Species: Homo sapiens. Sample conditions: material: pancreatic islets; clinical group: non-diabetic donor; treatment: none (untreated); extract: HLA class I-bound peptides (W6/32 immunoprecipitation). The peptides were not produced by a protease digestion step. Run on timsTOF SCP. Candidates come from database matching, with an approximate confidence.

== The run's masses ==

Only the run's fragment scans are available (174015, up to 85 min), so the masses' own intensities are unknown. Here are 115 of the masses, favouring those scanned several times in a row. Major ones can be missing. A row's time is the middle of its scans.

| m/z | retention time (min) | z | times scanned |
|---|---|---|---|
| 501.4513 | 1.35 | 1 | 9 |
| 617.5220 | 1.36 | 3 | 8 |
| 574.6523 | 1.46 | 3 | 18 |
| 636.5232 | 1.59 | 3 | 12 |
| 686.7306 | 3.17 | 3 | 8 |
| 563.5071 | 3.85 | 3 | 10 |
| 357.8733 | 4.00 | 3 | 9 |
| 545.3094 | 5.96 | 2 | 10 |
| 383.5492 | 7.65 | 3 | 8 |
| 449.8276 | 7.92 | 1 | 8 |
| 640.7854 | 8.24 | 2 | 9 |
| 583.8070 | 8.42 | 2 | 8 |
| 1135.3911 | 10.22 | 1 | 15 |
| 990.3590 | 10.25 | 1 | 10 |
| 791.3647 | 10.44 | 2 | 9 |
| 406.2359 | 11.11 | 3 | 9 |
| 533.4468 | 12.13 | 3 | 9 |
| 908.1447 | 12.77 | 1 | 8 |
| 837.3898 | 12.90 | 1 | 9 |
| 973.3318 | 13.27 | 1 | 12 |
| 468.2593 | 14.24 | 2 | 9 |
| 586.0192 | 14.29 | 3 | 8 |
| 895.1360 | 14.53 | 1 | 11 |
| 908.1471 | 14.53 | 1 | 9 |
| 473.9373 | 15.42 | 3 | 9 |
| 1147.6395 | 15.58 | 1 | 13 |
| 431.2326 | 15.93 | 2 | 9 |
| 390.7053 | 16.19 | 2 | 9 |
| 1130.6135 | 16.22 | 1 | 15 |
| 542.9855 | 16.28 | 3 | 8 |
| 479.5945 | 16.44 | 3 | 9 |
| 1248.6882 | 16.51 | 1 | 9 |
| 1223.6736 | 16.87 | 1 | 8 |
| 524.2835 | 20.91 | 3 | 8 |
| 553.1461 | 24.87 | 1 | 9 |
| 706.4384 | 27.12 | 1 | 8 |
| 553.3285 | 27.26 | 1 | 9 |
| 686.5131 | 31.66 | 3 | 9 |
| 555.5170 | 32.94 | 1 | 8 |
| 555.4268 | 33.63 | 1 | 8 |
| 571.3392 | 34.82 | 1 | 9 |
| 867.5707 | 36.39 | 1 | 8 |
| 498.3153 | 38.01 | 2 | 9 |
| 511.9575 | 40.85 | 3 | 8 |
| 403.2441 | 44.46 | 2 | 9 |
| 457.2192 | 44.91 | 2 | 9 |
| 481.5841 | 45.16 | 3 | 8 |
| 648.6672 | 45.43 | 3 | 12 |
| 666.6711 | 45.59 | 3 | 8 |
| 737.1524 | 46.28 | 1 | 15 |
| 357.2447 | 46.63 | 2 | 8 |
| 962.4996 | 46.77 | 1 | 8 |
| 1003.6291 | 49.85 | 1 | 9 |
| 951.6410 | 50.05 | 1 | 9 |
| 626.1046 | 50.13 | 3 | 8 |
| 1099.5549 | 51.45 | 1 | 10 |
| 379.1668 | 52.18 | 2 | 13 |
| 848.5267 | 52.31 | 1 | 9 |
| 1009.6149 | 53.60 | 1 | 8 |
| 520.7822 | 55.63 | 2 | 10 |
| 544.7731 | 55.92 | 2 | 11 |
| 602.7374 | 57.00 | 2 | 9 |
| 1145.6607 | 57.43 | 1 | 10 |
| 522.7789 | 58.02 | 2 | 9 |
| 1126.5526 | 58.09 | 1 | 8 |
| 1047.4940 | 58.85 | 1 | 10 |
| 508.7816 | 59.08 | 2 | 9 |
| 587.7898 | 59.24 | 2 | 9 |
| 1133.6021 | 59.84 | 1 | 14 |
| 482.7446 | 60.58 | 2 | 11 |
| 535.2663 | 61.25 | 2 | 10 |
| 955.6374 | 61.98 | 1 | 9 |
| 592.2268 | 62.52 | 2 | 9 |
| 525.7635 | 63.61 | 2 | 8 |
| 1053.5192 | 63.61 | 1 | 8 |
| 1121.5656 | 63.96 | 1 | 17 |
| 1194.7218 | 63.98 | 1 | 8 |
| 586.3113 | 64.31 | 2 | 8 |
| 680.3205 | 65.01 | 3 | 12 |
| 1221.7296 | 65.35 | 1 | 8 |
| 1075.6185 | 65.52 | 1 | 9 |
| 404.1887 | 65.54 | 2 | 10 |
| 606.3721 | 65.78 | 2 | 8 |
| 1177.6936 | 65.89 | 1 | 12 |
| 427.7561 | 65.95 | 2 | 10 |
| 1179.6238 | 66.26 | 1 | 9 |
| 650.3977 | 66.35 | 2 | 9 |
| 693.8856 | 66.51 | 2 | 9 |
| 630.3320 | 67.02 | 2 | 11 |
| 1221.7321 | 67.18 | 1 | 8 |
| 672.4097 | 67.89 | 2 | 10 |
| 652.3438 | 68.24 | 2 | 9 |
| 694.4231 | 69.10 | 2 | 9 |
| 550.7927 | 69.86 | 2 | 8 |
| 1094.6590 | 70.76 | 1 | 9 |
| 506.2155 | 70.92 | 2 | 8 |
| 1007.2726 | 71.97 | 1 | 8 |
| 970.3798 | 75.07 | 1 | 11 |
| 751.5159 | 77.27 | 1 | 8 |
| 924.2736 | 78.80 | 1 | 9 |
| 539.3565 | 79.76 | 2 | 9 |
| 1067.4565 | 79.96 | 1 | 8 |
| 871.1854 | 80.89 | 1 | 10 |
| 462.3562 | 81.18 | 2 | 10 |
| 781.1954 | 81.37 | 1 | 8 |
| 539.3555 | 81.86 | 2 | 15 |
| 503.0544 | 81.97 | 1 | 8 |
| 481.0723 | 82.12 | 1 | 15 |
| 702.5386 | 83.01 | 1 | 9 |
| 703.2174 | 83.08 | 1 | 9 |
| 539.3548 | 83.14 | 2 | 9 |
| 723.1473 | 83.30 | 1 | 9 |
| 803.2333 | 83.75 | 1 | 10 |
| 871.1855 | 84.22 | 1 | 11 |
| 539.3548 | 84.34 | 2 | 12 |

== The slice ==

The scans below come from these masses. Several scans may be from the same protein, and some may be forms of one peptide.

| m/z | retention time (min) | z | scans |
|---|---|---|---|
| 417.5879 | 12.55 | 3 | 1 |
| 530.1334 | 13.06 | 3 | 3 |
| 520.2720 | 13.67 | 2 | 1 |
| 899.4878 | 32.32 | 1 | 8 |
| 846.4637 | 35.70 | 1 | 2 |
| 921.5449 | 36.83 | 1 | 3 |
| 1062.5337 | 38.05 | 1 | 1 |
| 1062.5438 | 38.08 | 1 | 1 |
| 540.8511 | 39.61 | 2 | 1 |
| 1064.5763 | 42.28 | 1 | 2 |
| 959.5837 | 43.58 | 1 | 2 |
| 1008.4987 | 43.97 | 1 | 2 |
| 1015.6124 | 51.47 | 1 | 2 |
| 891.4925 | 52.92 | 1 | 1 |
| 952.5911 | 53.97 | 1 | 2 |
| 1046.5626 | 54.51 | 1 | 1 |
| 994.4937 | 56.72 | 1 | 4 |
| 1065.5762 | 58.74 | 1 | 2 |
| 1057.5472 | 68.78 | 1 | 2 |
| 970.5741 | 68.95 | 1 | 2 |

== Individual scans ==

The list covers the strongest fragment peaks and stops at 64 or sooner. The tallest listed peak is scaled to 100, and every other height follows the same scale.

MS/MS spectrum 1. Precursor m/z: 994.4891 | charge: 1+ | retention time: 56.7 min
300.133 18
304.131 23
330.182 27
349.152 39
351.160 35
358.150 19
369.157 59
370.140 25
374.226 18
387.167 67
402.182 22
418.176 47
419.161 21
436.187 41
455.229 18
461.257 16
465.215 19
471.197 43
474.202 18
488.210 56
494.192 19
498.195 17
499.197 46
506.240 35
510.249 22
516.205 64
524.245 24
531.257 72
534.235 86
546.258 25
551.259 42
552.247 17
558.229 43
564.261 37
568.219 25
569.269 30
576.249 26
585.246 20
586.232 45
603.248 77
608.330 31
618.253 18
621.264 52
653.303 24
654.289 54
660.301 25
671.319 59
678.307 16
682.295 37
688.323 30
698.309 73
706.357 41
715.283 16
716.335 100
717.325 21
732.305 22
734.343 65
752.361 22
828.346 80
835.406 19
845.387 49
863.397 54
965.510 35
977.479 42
Fragment ions: 374.226 y3 +LEL, 461.257 y4 +S, 608.330 y5 +F, 300.133 b3 +GQN, 387.167 b4 +S, 534.235 b5 +F, 621.264 b6 +S, 734.343 b7 +L, 863.397 b8 +E, 369.157 b4-H2O, 370.140 b4-NH3, 516.205 b5-H2O, 603.248 b6-H2O, 716.335 b7-H2O, 717.325 b7-NH3, 845.387 b8-H2O, 506.240 a5, 706.357 a7, 835.406 a8, 977.479 parent-NH3, 349.152 internal NSF, 436.187 internal NSFS
Potential peptides:
1) GQNSFSLEL (99%)
From: Palladin (PALLD, Q8WX93) (or a close relative)

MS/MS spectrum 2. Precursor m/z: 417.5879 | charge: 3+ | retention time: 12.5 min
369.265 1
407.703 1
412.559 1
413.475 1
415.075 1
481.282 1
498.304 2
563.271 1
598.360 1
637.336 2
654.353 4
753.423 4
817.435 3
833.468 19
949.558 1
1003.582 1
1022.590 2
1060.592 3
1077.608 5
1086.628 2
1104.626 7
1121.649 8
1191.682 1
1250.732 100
Fragment ions: 654.353 y5, 753.423 y6 +V, 369.265 b3 +RLV, 498.304 b4 +E, 1003.582 b8, 1104.626 b9 +T, 637.336 y5-NH3, 1077.608 y9-NH3, 481.282 b4-NH3, 1086.628 b9-H2O, 1250.732 parent
Potential peptides:
1) RLVEVYRSTK (90%)
From: E3 SUMO-protein ligase RanBP2 (RANBP2, P49792)

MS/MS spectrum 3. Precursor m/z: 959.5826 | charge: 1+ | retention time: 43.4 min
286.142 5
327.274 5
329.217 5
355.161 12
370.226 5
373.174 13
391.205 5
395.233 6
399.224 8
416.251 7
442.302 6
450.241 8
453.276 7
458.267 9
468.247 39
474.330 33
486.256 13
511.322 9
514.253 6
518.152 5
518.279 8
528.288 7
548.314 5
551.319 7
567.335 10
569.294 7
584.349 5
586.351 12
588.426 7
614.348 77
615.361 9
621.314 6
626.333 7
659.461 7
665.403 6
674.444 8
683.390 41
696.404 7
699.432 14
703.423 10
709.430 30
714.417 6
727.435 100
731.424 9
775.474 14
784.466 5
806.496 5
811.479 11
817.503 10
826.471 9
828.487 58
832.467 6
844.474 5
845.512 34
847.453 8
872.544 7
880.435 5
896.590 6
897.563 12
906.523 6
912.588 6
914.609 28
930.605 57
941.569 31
Fragment ions: 474.330 y4, 674.444 y6 +SL, 775.474 y7 +T, 872.544 y8 +P, 286.142 b3 +SPT, 373.174 b4 +S, 486.256 b5 +L, 614.348 b6 +K, 727.435 b7 +I, 828.487 b8 +T, 355.161 b4-H2O, 468.247 b5-H2O, 709.430 b7-H2O, 458.267 a5, 586.351 a6, 699.432 a7, 941.569 parent-H2O, 329.217 internal SLK, 399.224 internal PTSL, 442.302 internal SLKI, 615.361 b6 13C
Potential peptides:
1) SPTSLKITL (99%)
From: 3-hydroxyisobutyryl-CoA hydrolase, mitochondrial (HIBCH, Q6NVY1)

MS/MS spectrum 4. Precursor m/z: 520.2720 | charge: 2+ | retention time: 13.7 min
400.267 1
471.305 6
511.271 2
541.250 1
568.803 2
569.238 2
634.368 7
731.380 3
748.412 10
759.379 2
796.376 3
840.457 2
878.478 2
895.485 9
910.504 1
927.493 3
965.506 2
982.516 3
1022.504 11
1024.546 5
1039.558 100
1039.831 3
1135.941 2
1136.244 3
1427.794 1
Fragment ions: 400.267 y3 +RPK, 471.305 y4 +A, 634.368 y5 +Y, 748.412 y6 +N, 895.485 y7 +F, 982.516 y8 +S, 569.238 b5, 796.376 b7 +AR, 731.380 y6-NH3, 541.250 a5, 511.271 parent-H2O++
Potential peptides:
1) GSFNYARPK (99%)
From: Palladin (PALLD, Q8WX93)

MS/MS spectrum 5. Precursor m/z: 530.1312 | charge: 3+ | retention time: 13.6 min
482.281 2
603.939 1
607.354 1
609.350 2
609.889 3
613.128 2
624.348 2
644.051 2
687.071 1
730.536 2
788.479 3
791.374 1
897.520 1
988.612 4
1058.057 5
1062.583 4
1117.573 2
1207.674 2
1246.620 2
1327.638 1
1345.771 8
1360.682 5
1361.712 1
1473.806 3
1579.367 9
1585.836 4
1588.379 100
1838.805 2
Fragment ions: -
Potential peptides: no confident match

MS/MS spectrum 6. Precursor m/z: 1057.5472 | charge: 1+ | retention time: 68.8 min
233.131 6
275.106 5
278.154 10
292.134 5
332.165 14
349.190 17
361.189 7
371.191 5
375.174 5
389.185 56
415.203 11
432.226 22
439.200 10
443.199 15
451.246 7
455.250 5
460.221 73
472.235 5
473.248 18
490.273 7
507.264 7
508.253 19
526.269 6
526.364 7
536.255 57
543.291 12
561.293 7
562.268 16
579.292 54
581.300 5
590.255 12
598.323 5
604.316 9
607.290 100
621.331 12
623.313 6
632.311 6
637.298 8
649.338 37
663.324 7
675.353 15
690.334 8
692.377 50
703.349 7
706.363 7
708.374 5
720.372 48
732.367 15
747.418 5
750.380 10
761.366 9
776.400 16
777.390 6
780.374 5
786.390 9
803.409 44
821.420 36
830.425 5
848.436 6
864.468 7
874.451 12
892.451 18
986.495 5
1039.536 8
Fragment ions: 451.246 y4, 598.323 y5 +F, 986.495 y8 +PYQ, 332.165 b3 +APY, 460.221 b4 +Q, 607.290 b5 +F, 720.372 b6 +L, 821.420 b7 +T, 892.451 b8 +A, 708.374 y6-H2O, 443.199 b4-NH3, 590.255 b5-NH3, 703.349 b6-NH3, 803.409 b7-H2O, 874.451 b8-H2O, 432.226 a4, 579.292 a5, 692.377 a6, 864.468 a8, 1039.536 parent-H2O, 389.185 internal PYQ, 439.200 internal YQF, 490.273 internal QFLT, 536.255 internal PYQF, 649.338 internal PYQFL, 750.380 internal PYQFLT
Potential peptides:
1) APYQFLTAF (99%)
From: Serine/threonine-protein kinase ATR (ATR, Q13535)

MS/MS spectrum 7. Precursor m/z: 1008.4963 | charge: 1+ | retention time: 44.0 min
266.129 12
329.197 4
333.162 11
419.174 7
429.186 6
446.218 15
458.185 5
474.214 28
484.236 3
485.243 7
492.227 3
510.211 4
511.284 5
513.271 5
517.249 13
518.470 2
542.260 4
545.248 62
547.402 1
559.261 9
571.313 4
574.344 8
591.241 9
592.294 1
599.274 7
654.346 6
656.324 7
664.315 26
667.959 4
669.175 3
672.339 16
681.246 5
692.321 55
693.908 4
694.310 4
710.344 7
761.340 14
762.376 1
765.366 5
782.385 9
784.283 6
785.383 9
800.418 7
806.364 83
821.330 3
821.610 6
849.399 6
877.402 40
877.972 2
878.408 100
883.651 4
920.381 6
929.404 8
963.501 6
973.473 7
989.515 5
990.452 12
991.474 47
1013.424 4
Fragment ions: 800.418 y7, 474.214 b4, 545.248 b5 +A, 692.321 b6 +F, 806.364 b7 +N, 877.402 b8 +A, 446.218 a4, 517.249 a5, 849.399 a8, 991.474 parent-NH3, 266.129 internal QH, 333.162 internal AFN, 484.236 internal QHAF
Potential peptides:
1) [Gln->pyro-Glu]-QPQHAFNAL (99%)
From: Cbp/p300-interacting transactivator 2 (CITED2, Q99967)

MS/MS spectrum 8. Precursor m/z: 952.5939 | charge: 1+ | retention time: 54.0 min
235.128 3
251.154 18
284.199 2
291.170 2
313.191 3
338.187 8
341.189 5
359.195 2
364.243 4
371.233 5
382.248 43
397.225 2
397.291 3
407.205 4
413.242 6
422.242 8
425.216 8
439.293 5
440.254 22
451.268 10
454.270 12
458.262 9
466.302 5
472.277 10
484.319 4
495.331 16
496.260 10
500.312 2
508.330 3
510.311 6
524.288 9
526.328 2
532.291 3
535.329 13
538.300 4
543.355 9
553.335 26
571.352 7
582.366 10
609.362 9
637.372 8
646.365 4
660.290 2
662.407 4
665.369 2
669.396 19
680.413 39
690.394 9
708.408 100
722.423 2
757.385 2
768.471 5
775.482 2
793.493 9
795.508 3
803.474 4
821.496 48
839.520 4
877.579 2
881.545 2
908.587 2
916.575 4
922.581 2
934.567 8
Fragment ions: 382.248 y3 +HLL, 495.331 y4 +L, 582.366 y5 +S, 669.396 y6 +S, 768.471 y7 +V, 881.545 y8 +L, 284.199 b3 +ALV, 371.233 b4 +S, 458.262 b5 +S, 571.352 b6 +L, 708.408 b7 +H, 821.496 b8 +L, 364.243 y3-H2O, 440.254 b5-H2O, 553.335 b6-H2O, 690.394 b7-H2O, 803.474 b8-H2O, 543.355 a6, 680.413 a7, 793.493 a8, 934.567 parent-H2O, 251.154 internal LH, 338.187 internal SLH, 425.216 internal SSLH, 451.268 internal SLHL
Potential peptides:
1) ALVSSLHLL (99%)
From: Coatomer subunit gamma-1 (COPG1, Q9Y678)

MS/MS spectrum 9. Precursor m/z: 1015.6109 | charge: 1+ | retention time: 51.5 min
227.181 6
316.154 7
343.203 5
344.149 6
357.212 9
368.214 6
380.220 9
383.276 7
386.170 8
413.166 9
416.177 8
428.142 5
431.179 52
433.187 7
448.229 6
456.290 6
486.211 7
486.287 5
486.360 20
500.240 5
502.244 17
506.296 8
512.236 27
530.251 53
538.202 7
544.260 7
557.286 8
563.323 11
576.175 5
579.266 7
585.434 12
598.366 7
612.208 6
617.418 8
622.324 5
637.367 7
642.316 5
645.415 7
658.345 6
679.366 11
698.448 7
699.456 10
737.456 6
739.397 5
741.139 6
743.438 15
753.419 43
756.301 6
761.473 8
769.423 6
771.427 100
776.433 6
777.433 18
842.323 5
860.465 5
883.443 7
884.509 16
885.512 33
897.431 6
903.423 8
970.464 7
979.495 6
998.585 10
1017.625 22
Fragment ions: 486.360 y4, 585.434 y5 +V, 316.154 b3 +SVE, 431.179 b4 +D, 530.251 b5 +V, 658.345 b6 +K, 771.427 b7 +L, 884.509 b8 +I, 413.166 b4-H2O, 512.236 b5-H2O, 753.419 b7-H2O, 743.438 a7, 998.585 parent-NH3, 343.203 internal DVK, 344.149 internal VED, 456.290 internal DVKL
Potential peptides:
1) SVEDVKLII (99%)
From: Ankyrin repeat domain-containing protein 12 (ANKRD12, Q6UB98)

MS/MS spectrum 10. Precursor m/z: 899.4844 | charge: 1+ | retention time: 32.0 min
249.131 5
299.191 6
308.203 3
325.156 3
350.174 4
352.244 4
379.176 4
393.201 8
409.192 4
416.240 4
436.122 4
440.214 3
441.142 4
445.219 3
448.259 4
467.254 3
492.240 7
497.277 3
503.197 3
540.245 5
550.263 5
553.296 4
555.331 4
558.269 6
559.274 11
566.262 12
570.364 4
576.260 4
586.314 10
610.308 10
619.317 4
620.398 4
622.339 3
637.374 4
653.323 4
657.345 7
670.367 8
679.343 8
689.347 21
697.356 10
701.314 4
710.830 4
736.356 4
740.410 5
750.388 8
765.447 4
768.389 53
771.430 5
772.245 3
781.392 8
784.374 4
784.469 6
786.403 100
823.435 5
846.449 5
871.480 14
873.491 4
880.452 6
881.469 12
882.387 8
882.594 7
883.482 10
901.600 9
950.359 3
Fragment ions: 689.347 y8, 786.403 y9 +P, 308.203 b3 +LPP, 553.296 b6 +ASS, 610.308 b7 +G, 697.356 b8 +S, 768.389 b9 +A, 448.259 b5-H2O, 679.343 b8-H2O, 750.388 b9-H2O, 881.469 parent-H2O, 440.214 internal PPASS
Potential peptides:
1) LPPASSGSAL (99%)
From: Cullin-associated NEDD8-dissociated protein 1 (CAND1, Q86VP6)

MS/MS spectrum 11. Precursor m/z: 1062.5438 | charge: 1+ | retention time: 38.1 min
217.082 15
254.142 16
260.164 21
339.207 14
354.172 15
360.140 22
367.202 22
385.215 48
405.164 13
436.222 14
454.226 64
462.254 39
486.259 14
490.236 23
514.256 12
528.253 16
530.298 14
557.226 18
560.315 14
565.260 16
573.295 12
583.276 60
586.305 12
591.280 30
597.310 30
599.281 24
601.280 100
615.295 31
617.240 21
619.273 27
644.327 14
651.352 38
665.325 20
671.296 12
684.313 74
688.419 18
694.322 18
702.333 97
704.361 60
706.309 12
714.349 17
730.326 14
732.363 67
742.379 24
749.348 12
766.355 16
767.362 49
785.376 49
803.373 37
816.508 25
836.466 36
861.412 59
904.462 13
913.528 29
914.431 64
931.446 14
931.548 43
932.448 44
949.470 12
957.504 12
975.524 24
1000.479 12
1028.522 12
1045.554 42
Fragment ions: 260.164 y2 +QL, 462.254 y4 +TT, 591.280 y5 +E, 975.524 y9, 385.215 b4, 601.280 b6 +SE, 702.333 b7 +T, 803.373 b8 +T, 931.446 b9 +Q, 573.295 y5-H2O, 861.412 y8-NH3, 957.504 y9-H2O, 454.226 b5-H2O, 583.276 b6-H2O, 684.313 b7-H2O, 785.376 b8-H2O, 914.431 b9-NH3, 217.082 internal SE, 405.164 internal SSET, 514.256 internal PLSSE, 615.295 internal PLSSET
Potential peptides:
1) SPLSSETTQL (99%)
From: Small ribosomal subunit protein uS17m (MRPS17, Q9Y2R5)

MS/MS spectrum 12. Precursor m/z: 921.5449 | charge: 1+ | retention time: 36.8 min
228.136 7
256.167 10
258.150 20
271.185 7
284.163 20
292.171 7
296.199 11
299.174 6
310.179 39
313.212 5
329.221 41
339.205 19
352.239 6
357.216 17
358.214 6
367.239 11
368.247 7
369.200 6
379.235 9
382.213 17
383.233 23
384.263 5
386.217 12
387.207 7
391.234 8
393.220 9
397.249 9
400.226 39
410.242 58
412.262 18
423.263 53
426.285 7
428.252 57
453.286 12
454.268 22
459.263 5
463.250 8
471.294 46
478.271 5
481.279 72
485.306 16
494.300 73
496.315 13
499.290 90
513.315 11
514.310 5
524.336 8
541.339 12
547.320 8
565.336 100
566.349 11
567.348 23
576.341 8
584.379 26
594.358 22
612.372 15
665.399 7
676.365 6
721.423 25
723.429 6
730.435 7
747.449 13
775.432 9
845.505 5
Fragment ions: 310.179 y2 +YK, 423.263 y3 +L, 494.300 y4 +A, 565.336 y5 +A, 721.423 y7 +GV, 258.150 b3 +SLG, 357.216 b4 +V, 428.252 b5 +A, 499.290 b6 +A, 612.372 b7 +L, 775.432 b8 +Y, 292.171 y2-H2O, 339.205 b4-H2O, 410.242 b5-H2O, 481.279 b6-H2O, 594.358 b7-H2O, 329.221 a4, 471.294 a6, 584.379 a7, 747.449 a8, 228.136 internal GVA, 256.167 internal AAL, 299.174 internal GVAA, 358.214 b4 13C, 566.349 y5 13C
Potential peptides:
1) SLGVAALYK (99%)
From: Cytochrome c oxidase subunit 6C (COX6C, P09669)

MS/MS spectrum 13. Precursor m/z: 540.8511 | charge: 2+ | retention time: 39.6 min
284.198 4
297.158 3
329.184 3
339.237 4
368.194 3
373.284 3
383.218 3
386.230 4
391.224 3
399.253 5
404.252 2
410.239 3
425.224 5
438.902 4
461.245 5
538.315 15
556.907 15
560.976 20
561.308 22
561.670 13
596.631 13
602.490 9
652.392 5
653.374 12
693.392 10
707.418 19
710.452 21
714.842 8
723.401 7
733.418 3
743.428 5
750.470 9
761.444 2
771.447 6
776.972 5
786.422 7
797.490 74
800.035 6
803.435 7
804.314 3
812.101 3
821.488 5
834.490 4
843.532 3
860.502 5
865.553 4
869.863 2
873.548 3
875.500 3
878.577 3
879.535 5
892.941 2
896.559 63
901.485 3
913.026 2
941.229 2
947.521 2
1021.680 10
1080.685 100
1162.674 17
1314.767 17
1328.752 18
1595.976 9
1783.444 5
Relative to scan 8, this peptide measures about 128.10 Da heavier. The peaks in common include scan 8's b3 and b8. Shifted by that mass: that scan's y5 to 710.452 (y6 here), y6 to 797.490 (y7 here), y7 to 896.559 (y8 here).
Fragment ions: 373.284 y3 +LLK, 710.452 y6 +SLH, 797.490 y7 +S, 399.253 y7++, 896.559 y8 +V, 284.198 b3 +ALV, 821.488 b8, 879.535 y8-NH3, 1080.685 parent
Potential peptides:
1) ALVSSLHLLK (80%)
From: Coatomer subunit gamma-1 (COPG1, Q9Y678), if the peptide is right

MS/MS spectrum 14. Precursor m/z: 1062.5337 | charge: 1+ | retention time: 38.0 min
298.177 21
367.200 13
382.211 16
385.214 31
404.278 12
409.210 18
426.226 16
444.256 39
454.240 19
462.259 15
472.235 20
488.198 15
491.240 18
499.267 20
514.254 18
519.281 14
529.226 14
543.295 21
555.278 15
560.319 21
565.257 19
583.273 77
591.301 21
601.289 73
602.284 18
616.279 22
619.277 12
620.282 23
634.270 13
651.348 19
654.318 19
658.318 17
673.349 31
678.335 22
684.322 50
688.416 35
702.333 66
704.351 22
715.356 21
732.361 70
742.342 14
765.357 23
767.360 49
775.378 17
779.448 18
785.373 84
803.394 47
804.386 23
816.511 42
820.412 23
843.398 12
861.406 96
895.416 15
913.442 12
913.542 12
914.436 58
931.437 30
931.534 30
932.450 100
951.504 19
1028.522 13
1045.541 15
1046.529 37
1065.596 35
The same precursor as scan 11 and at about the same time. Recurring here: scan 11's b4, b6, b7, b9 and y4.
Fragment ions: 462.259 y4, 591.301 y5 +E, 678.335 y6 +S, 765.357 y7 +S, 298.177 b3 +SPL, 385.214 b4 +S, 472.235 b5 +S, 601.289 b6 +E, 702.333 b7 +T, 803.394 b8 +T, 931.437 b9 +Q, 861.406 y8-NH3, 454.240 b5-H2O, 583.273 b6-H2O, 684.322 b7-H2O, 785.373 b8-H2O, 913.442 b9-H2O, 914.436 b9-NH3, 775.378 a8, 514.254 internal PLSSE, 602.284 b6 13C, 804.386 b8 13C
Potential peptides:
1) SPLSSETTQL (99%)
From: Small ribosomal subunit protein uS17m (MRPS17, Q9Y2R5)

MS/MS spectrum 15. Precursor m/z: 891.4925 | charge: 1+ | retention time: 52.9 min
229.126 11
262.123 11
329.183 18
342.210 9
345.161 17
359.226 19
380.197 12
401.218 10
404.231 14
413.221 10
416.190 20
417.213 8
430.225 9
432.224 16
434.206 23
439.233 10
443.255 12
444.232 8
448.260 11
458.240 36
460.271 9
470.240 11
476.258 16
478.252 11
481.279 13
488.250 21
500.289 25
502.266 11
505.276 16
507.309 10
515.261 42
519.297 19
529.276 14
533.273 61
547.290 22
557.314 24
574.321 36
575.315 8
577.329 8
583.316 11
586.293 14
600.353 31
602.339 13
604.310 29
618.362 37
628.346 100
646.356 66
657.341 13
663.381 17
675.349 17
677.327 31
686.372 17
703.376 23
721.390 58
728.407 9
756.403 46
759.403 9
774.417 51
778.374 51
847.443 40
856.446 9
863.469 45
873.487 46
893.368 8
Fragment ions: 359.226 y3 +LQV, 574.321 y6 +GGT, 721.390 y7 +F, 432.224 b5, 533.273 b6 +T, 646.356 b7 +L, 774.417 b8 +Q, 443.255 y4-NH3, 703.376 y7-H2O, 515.261 b6-H2O, 628.346 b7-H2O, 756.403 b8-H2O, 404.231 a5, 505.276 a6, 618.362 a7, 873.487 parent-H2O, 262.123 internal FGG, 329.183 internal GGTL, 575.315 y6 13C
Potential peptides:
1) AVFGGTLQV (99%)
From: Volume-regulated anion channel subunit LRRC8A (LRRC8A, Q8IWT6)

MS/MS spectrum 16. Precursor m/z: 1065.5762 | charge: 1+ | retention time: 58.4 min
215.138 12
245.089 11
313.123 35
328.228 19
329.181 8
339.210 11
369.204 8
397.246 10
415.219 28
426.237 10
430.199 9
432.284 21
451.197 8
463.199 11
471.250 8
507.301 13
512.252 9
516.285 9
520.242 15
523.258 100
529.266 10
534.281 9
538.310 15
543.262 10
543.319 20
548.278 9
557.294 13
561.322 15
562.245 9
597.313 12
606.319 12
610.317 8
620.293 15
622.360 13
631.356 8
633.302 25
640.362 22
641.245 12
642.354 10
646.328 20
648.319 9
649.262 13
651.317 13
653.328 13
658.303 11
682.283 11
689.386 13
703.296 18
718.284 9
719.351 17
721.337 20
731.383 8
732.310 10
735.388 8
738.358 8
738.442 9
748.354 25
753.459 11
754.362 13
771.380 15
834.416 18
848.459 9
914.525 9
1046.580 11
Fragment ions: 313.123 y2 +MY, 523.258 y4 +PL, 651.317 y5 +Q, 738.358 y6 +S, 215.138 b2 +TI, 328.228 b3 +L, 543.319 b5 +SQ, 640.362 b6 +P, 753.459 b7 +L, 721.337 y6-NH3, 834.416 y7-NH3, 397.246 b4-H2O, 622.360 b6-H2O, 329.181 internal LSQ, 339.210 internal QPL, 426.237 internal LSQP
Potential peptides:
1) TILSQPLMY (99%)
From: Mitochondrial carrier homolog 2 (MTCH2, Q9Y6C9)

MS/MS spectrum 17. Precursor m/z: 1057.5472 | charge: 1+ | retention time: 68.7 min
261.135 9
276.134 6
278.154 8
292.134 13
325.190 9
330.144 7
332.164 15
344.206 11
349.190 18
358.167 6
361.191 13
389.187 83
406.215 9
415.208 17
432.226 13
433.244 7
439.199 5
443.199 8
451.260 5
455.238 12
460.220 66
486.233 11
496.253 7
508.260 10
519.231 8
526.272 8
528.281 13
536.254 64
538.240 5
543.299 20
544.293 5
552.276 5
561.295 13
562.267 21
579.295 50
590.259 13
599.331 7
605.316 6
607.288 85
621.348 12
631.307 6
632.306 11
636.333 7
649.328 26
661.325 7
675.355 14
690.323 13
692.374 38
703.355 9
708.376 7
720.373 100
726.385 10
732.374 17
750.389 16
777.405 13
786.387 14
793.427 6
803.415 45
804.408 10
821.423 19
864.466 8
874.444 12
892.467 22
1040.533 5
Same precursor as scan 6 and at about the same time. Shared peaks include scan 6's b3, b4, b5, b6, b7 and b8.
Fragment ions: 451.260 y4, 726.385 y6 +QF, 332.164 b3 +APY, 460.220 b4 +Q, 607.288 b5 +F, 720.373 b6 +L, 821.423 b7 +T, 892.467 b8 +A, 433.244 y4-H2O, 708.376 y6-H2O, 443.199 b4-NH3, 590.259 b5-NH3, 703.355 b6-NH3, 803.415 b7-H2O, 804.408 b7-NH3, 874.444 b8-H2O, 432.226 a4, 579.295 a5, 692.374 a6, 793.427 a7, 864.466 a8, 389.187 internal PYQ, 439.199 internal YQF, 536.254 internal PYQF, 552.276 internal YQFL, 649.328 internal PYQFL, 750.389 internal PYQFLT
Potential peptides:
1) APYQFLTAF (99%)
From: Serine/threonine-protein kinase ATR (ATR, Q13535)

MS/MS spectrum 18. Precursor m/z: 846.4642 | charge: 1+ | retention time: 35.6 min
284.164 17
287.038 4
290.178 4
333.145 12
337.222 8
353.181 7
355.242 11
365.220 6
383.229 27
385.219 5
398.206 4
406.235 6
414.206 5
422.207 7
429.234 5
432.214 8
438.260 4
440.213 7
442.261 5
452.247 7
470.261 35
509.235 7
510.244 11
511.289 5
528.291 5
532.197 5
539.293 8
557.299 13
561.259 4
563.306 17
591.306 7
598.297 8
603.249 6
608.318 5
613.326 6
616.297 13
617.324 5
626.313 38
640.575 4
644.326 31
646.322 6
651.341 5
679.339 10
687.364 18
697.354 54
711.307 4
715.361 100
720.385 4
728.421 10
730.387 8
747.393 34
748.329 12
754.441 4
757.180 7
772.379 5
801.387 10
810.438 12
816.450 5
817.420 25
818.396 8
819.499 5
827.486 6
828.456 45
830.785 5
Fragment ions: 290.178 y3 +SAL, 563.306 y6 +VSS, 747.393 y8 +PS, 284.164 b3 +VPS, 383.229 b4 +V, 470.261 b5 +S, 557.299 b6 +S, 644.326 b7 +S, 715.361 b8 +A, 365.220 b4-H2O, 452.247 b5-H2O, 539.293 b6-H2O, 626.313 b7-H2O, 697.354 b8-H2O, 442.261 a5, 687.364 a8, 828.456 parent-H2O, 333.145 internal SSSA
Potential peptides:
1) VPSVSSSAL (99%)
From: Coatomer subunit gamma-1 (COPG1, Q9Y678)

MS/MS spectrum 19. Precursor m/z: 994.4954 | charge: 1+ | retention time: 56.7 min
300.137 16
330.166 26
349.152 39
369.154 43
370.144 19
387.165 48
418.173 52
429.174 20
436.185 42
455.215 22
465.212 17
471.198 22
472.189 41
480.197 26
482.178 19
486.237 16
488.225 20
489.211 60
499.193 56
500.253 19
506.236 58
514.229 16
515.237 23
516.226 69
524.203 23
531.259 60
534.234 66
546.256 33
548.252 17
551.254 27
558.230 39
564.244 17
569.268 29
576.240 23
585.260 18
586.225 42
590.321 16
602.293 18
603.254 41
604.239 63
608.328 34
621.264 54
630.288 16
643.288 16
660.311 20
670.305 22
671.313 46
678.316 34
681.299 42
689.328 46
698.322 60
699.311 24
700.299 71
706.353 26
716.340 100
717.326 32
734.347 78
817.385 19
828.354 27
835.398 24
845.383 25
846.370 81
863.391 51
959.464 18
The same precursor as scan 1 and at about the same time. Shared peaks include that scan's b3, b4, b5, b6, b7, b8 and y5.
Fragment ions: 608.328 y5, 300.137 b3 +GQN, 387.165 b4 +S, 534.234 b5 +F, 621.264 b6 +S, 734.347 b7 +L, 863.391 b8 +E, 590.321 y5-H2O, 369.154 b4-H2O, 370.144 b4-NH3, 516.226 b5-H2O, 603.254 b6-H2O, 604.239 b6-NH3, 716.340 b7-H2O, 717.326 b7-NH3, 845.383 b8-H2O, 846.370 b8-NH3, 506.236 a5, 706.353 a7, 835.398 a8, 330.166 internal SLE, 349.152 internal NSF, 436.185 internal NSFS
Potential peptides:
1) GQNSFSLEL (99%)
From: Palladin (PALLD, Q8WX93) (or a close relative)

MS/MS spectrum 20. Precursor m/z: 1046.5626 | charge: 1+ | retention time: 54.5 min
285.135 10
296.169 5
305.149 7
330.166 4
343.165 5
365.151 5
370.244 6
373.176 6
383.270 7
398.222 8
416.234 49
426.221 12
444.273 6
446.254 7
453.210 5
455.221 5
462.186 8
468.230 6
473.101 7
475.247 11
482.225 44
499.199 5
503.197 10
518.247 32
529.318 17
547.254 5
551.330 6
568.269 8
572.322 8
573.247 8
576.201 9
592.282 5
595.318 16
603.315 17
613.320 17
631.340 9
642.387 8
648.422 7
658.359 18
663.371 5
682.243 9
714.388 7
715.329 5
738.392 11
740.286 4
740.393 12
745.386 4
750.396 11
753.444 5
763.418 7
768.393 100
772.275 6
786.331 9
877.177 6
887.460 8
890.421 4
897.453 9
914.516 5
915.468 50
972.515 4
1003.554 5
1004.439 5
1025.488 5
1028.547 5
Fragment ions: 416.234 y3 +HFL, 529.318 y4 +I, 658.359 y5 +E, 745.386 y6 +S, 518.247 b5, 631.340 b6 +I, 768.393 b7 +H, 915.468 b8 +F, 398.222 y3-H2O, 613.320 b6-H2O, 750.396 b7-H2O, 897.453 b8-H2O, 740.393 a7, 887.460 a8, 1028.547 parent-H2O, 285.135 internal HF, 330.166 internal SEI
Potential peptides:
1) SLTSEIHFL (99%)
From: CDK5 regulatory subunit-associated protein 2 (CDK5RAP2, Q96SN8)

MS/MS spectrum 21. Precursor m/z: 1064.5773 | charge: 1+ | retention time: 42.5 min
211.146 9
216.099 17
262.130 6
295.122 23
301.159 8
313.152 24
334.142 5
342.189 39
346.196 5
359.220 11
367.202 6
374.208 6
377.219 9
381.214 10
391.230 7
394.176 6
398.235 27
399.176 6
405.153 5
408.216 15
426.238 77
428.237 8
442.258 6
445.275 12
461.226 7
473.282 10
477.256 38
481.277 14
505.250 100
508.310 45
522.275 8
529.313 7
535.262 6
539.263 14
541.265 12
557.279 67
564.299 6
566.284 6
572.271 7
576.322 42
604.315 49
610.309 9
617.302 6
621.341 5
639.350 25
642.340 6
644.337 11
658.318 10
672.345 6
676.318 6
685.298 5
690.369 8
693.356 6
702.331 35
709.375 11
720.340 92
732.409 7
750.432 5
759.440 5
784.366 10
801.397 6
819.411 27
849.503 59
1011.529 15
Fragment ions: 508.310 y4, 639.350 y5 +M, 849.503 y7 +PL, 216.099 b2 +SQ, 313.152 b3 +P, 426.238 b4 +L, 557.279 b5 +M, 720.340 b6 +Y, 819.411 b7 +V, 539.263 b5-H2O, 702.331 b6-H2O, 801.397 b7-H2O, 211.146 internal PL, 342.189 internal PLM, 391.230 internal YVK, 394.176 internal MYV, 505.250 internal PLMY, 522.275 internal MYVK, 604.315 internal PLMYV, 732.409 internal PLMYVK
Potential peptides:
1) SQPLMYVKV (99%)
From: Mitochondrial carrier homolog 2 (MTCH2, Q9Y6C9)

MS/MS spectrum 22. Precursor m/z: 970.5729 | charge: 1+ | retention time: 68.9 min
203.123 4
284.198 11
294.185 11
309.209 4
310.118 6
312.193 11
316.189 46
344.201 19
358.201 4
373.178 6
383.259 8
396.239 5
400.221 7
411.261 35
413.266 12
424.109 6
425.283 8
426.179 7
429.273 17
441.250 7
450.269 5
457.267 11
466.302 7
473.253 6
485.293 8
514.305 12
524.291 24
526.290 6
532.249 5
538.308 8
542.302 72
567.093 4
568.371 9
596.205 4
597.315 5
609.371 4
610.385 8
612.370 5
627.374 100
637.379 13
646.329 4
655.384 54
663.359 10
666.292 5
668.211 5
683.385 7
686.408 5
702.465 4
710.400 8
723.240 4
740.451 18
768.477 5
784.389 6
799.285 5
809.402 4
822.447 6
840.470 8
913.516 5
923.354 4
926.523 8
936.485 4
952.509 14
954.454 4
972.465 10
Fragment ions: 316.189 y3 +PSI, 429.273 y4 +L, 627.374 y6 +PT, 740.451 y7 +I, 344.201 b3 +VMI, 441.250 b4 +P, 542.302 b5 +T, 655.384 b6 +L, 411.261 y4-H2O, 609.371 y6-H2O, 524.291 b5-H2O, 637.379 b6-H2O, 203.123 a2, 413.266 a4, 514.305 a5, 294.185 internal IPT-H2O, 312.193 internal IPT, 425.283 internal IPTL
Potential peptides:
1) VMIPTLPSI (95%)
From: Serine/threonine-protein kinase ATR (ATR, Q13535)

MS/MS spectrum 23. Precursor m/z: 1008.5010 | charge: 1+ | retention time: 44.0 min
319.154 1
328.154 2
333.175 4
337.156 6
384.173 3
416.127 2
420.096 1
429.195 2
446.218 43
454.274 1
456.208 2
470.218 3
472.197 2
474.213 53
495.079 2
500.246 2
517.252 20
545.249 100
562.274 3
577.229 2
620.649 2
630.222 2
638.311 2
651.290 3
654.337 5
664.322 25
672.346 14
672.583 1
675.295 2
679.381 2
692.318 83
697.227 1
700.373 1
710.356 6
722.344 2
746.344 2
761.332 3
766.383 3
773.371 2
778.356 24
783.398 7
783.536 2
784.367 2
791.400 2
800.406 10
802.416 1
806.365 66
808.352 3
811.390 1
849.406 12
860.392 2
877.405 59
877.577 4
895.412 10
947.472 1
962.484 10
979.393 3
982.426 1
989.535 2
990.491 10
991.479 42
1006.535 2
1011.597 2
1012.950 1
Same precursor as scan 7 and at about the same time. Shared peaks include that scan's b4, b5, b6, b7, b8 and y7.
Fragment ions: 672.346 y6, 800.406 y7 +Q, 337.156 b3 +[Gln->pyro-Glu]-QPQ, 474.213 b4 +H, 545.249 b5 +A, 692.318 b6 +F, 806.365 b7 +N, 877.405 b8 +A, 783.398 y7-NH3, 456.208 b4-H2O, 675.295 b6-NH3, 860.392 b8-NH3, 446.218 a4, 517.252 a5, 664.322 a6, 849.406 a8, 990.491 parent-H2O, 991.479 parent-NH3, 470.218 internal HAFN
Potential peptides:
1) [Gln->pyro-Glu]-QPQHAFNAL (99%)
From: Cbp/p300-interacting transactivator 2 (CITED2, Q99967)

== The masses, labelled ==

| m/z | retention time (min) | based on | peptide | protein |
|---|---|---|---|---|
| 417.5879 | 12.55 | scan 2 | RLVEVYRSTK | RANBP2 |
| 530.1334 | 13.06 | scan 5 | unlabelled | - |
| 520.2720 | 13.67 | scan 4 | GSFNYARPK | PALLD |
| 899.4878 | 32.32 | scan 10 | LPPASSGSAL | CAND1 |
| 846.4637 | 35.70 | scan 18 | VPSVSSSAL | COPG1 |
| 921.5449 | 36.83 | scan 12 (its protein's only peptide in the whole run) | SLGVAALYK | COX6C (rests on one peptide) |
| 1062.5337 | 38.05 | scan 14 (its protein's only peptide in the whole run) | SPLSSETTQL | MRPS17 (rests on one peptide) |
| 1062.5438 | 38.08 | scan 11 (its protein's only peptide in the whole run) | SPLSSETTQL | MRPS17 (rests on one peptide) |
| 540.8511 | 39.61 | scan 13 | ALVSSLHLLK (uncertain) | COPG1, if the peptide is right |
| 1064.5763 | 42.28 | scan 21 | SQPLMYVKV | MTCH2 |
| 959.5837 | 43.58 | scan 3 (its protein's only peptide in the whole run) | SPTSLKITL | HIBCH (rests on one peptide) |
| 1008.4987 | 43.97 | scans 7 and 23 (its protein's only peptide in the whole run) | [Gln->pyro-Glu]-QPQHAFNAL | CITED2 (rests on one peptide) |
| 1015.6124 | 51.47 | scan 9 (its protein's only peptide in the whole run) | SVEDVKLII | ANKRD12 (rests on one peptide) |
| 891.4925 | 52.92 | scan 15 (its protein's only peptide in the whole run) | AVFGGTLQV | LRRC8A (rests on one peptide) |
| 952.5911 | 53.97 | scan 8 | ALVSSLHLL | COPG1 |
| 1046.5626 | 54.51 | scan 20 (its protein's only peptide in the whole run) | SLTSEIHFL | CDK5RAP2 (rests on one peptide) |
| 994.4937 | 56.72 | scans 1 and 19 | GQNSFSLEL | PALLD (or a close relative) |
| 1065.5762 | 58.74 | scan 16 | TILSQPLMY | MTCH2 |
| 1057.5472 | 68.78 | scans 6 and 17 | APYQFLTAF | ATR |
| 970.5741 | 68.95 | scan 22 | VMIPTLPSI | ATR |

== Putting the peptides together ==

- Scans 1, 4 and 19: 2 peptides of Palladin (PALLD, Q8WX93). These scans cover residues 727-735 and 1215-1223 of its 1383 residues. 1 of the peptides could also come from a close relative.
- Scans 6, 17 and 22: 2 peptides of Serine/threonine-protein kinase ATR (ATR, Q13535). These scans cover residues 2134-2142 and 2265-2273 of its 2644 residues.
- Scans 8 and 18: 2 peptides of Coatomer subunit gamma-1 (COPG1, Q9Y678). These scans cover residues 152-167 of its 874 residues. Scan 13 may belong here too.
- Scans 16 and 21: 2 peptides of Mitochondrial carrier homolog 2 (MTCH2, Q9Y6C9). These scans cover residues 15-26 of its 303 residues.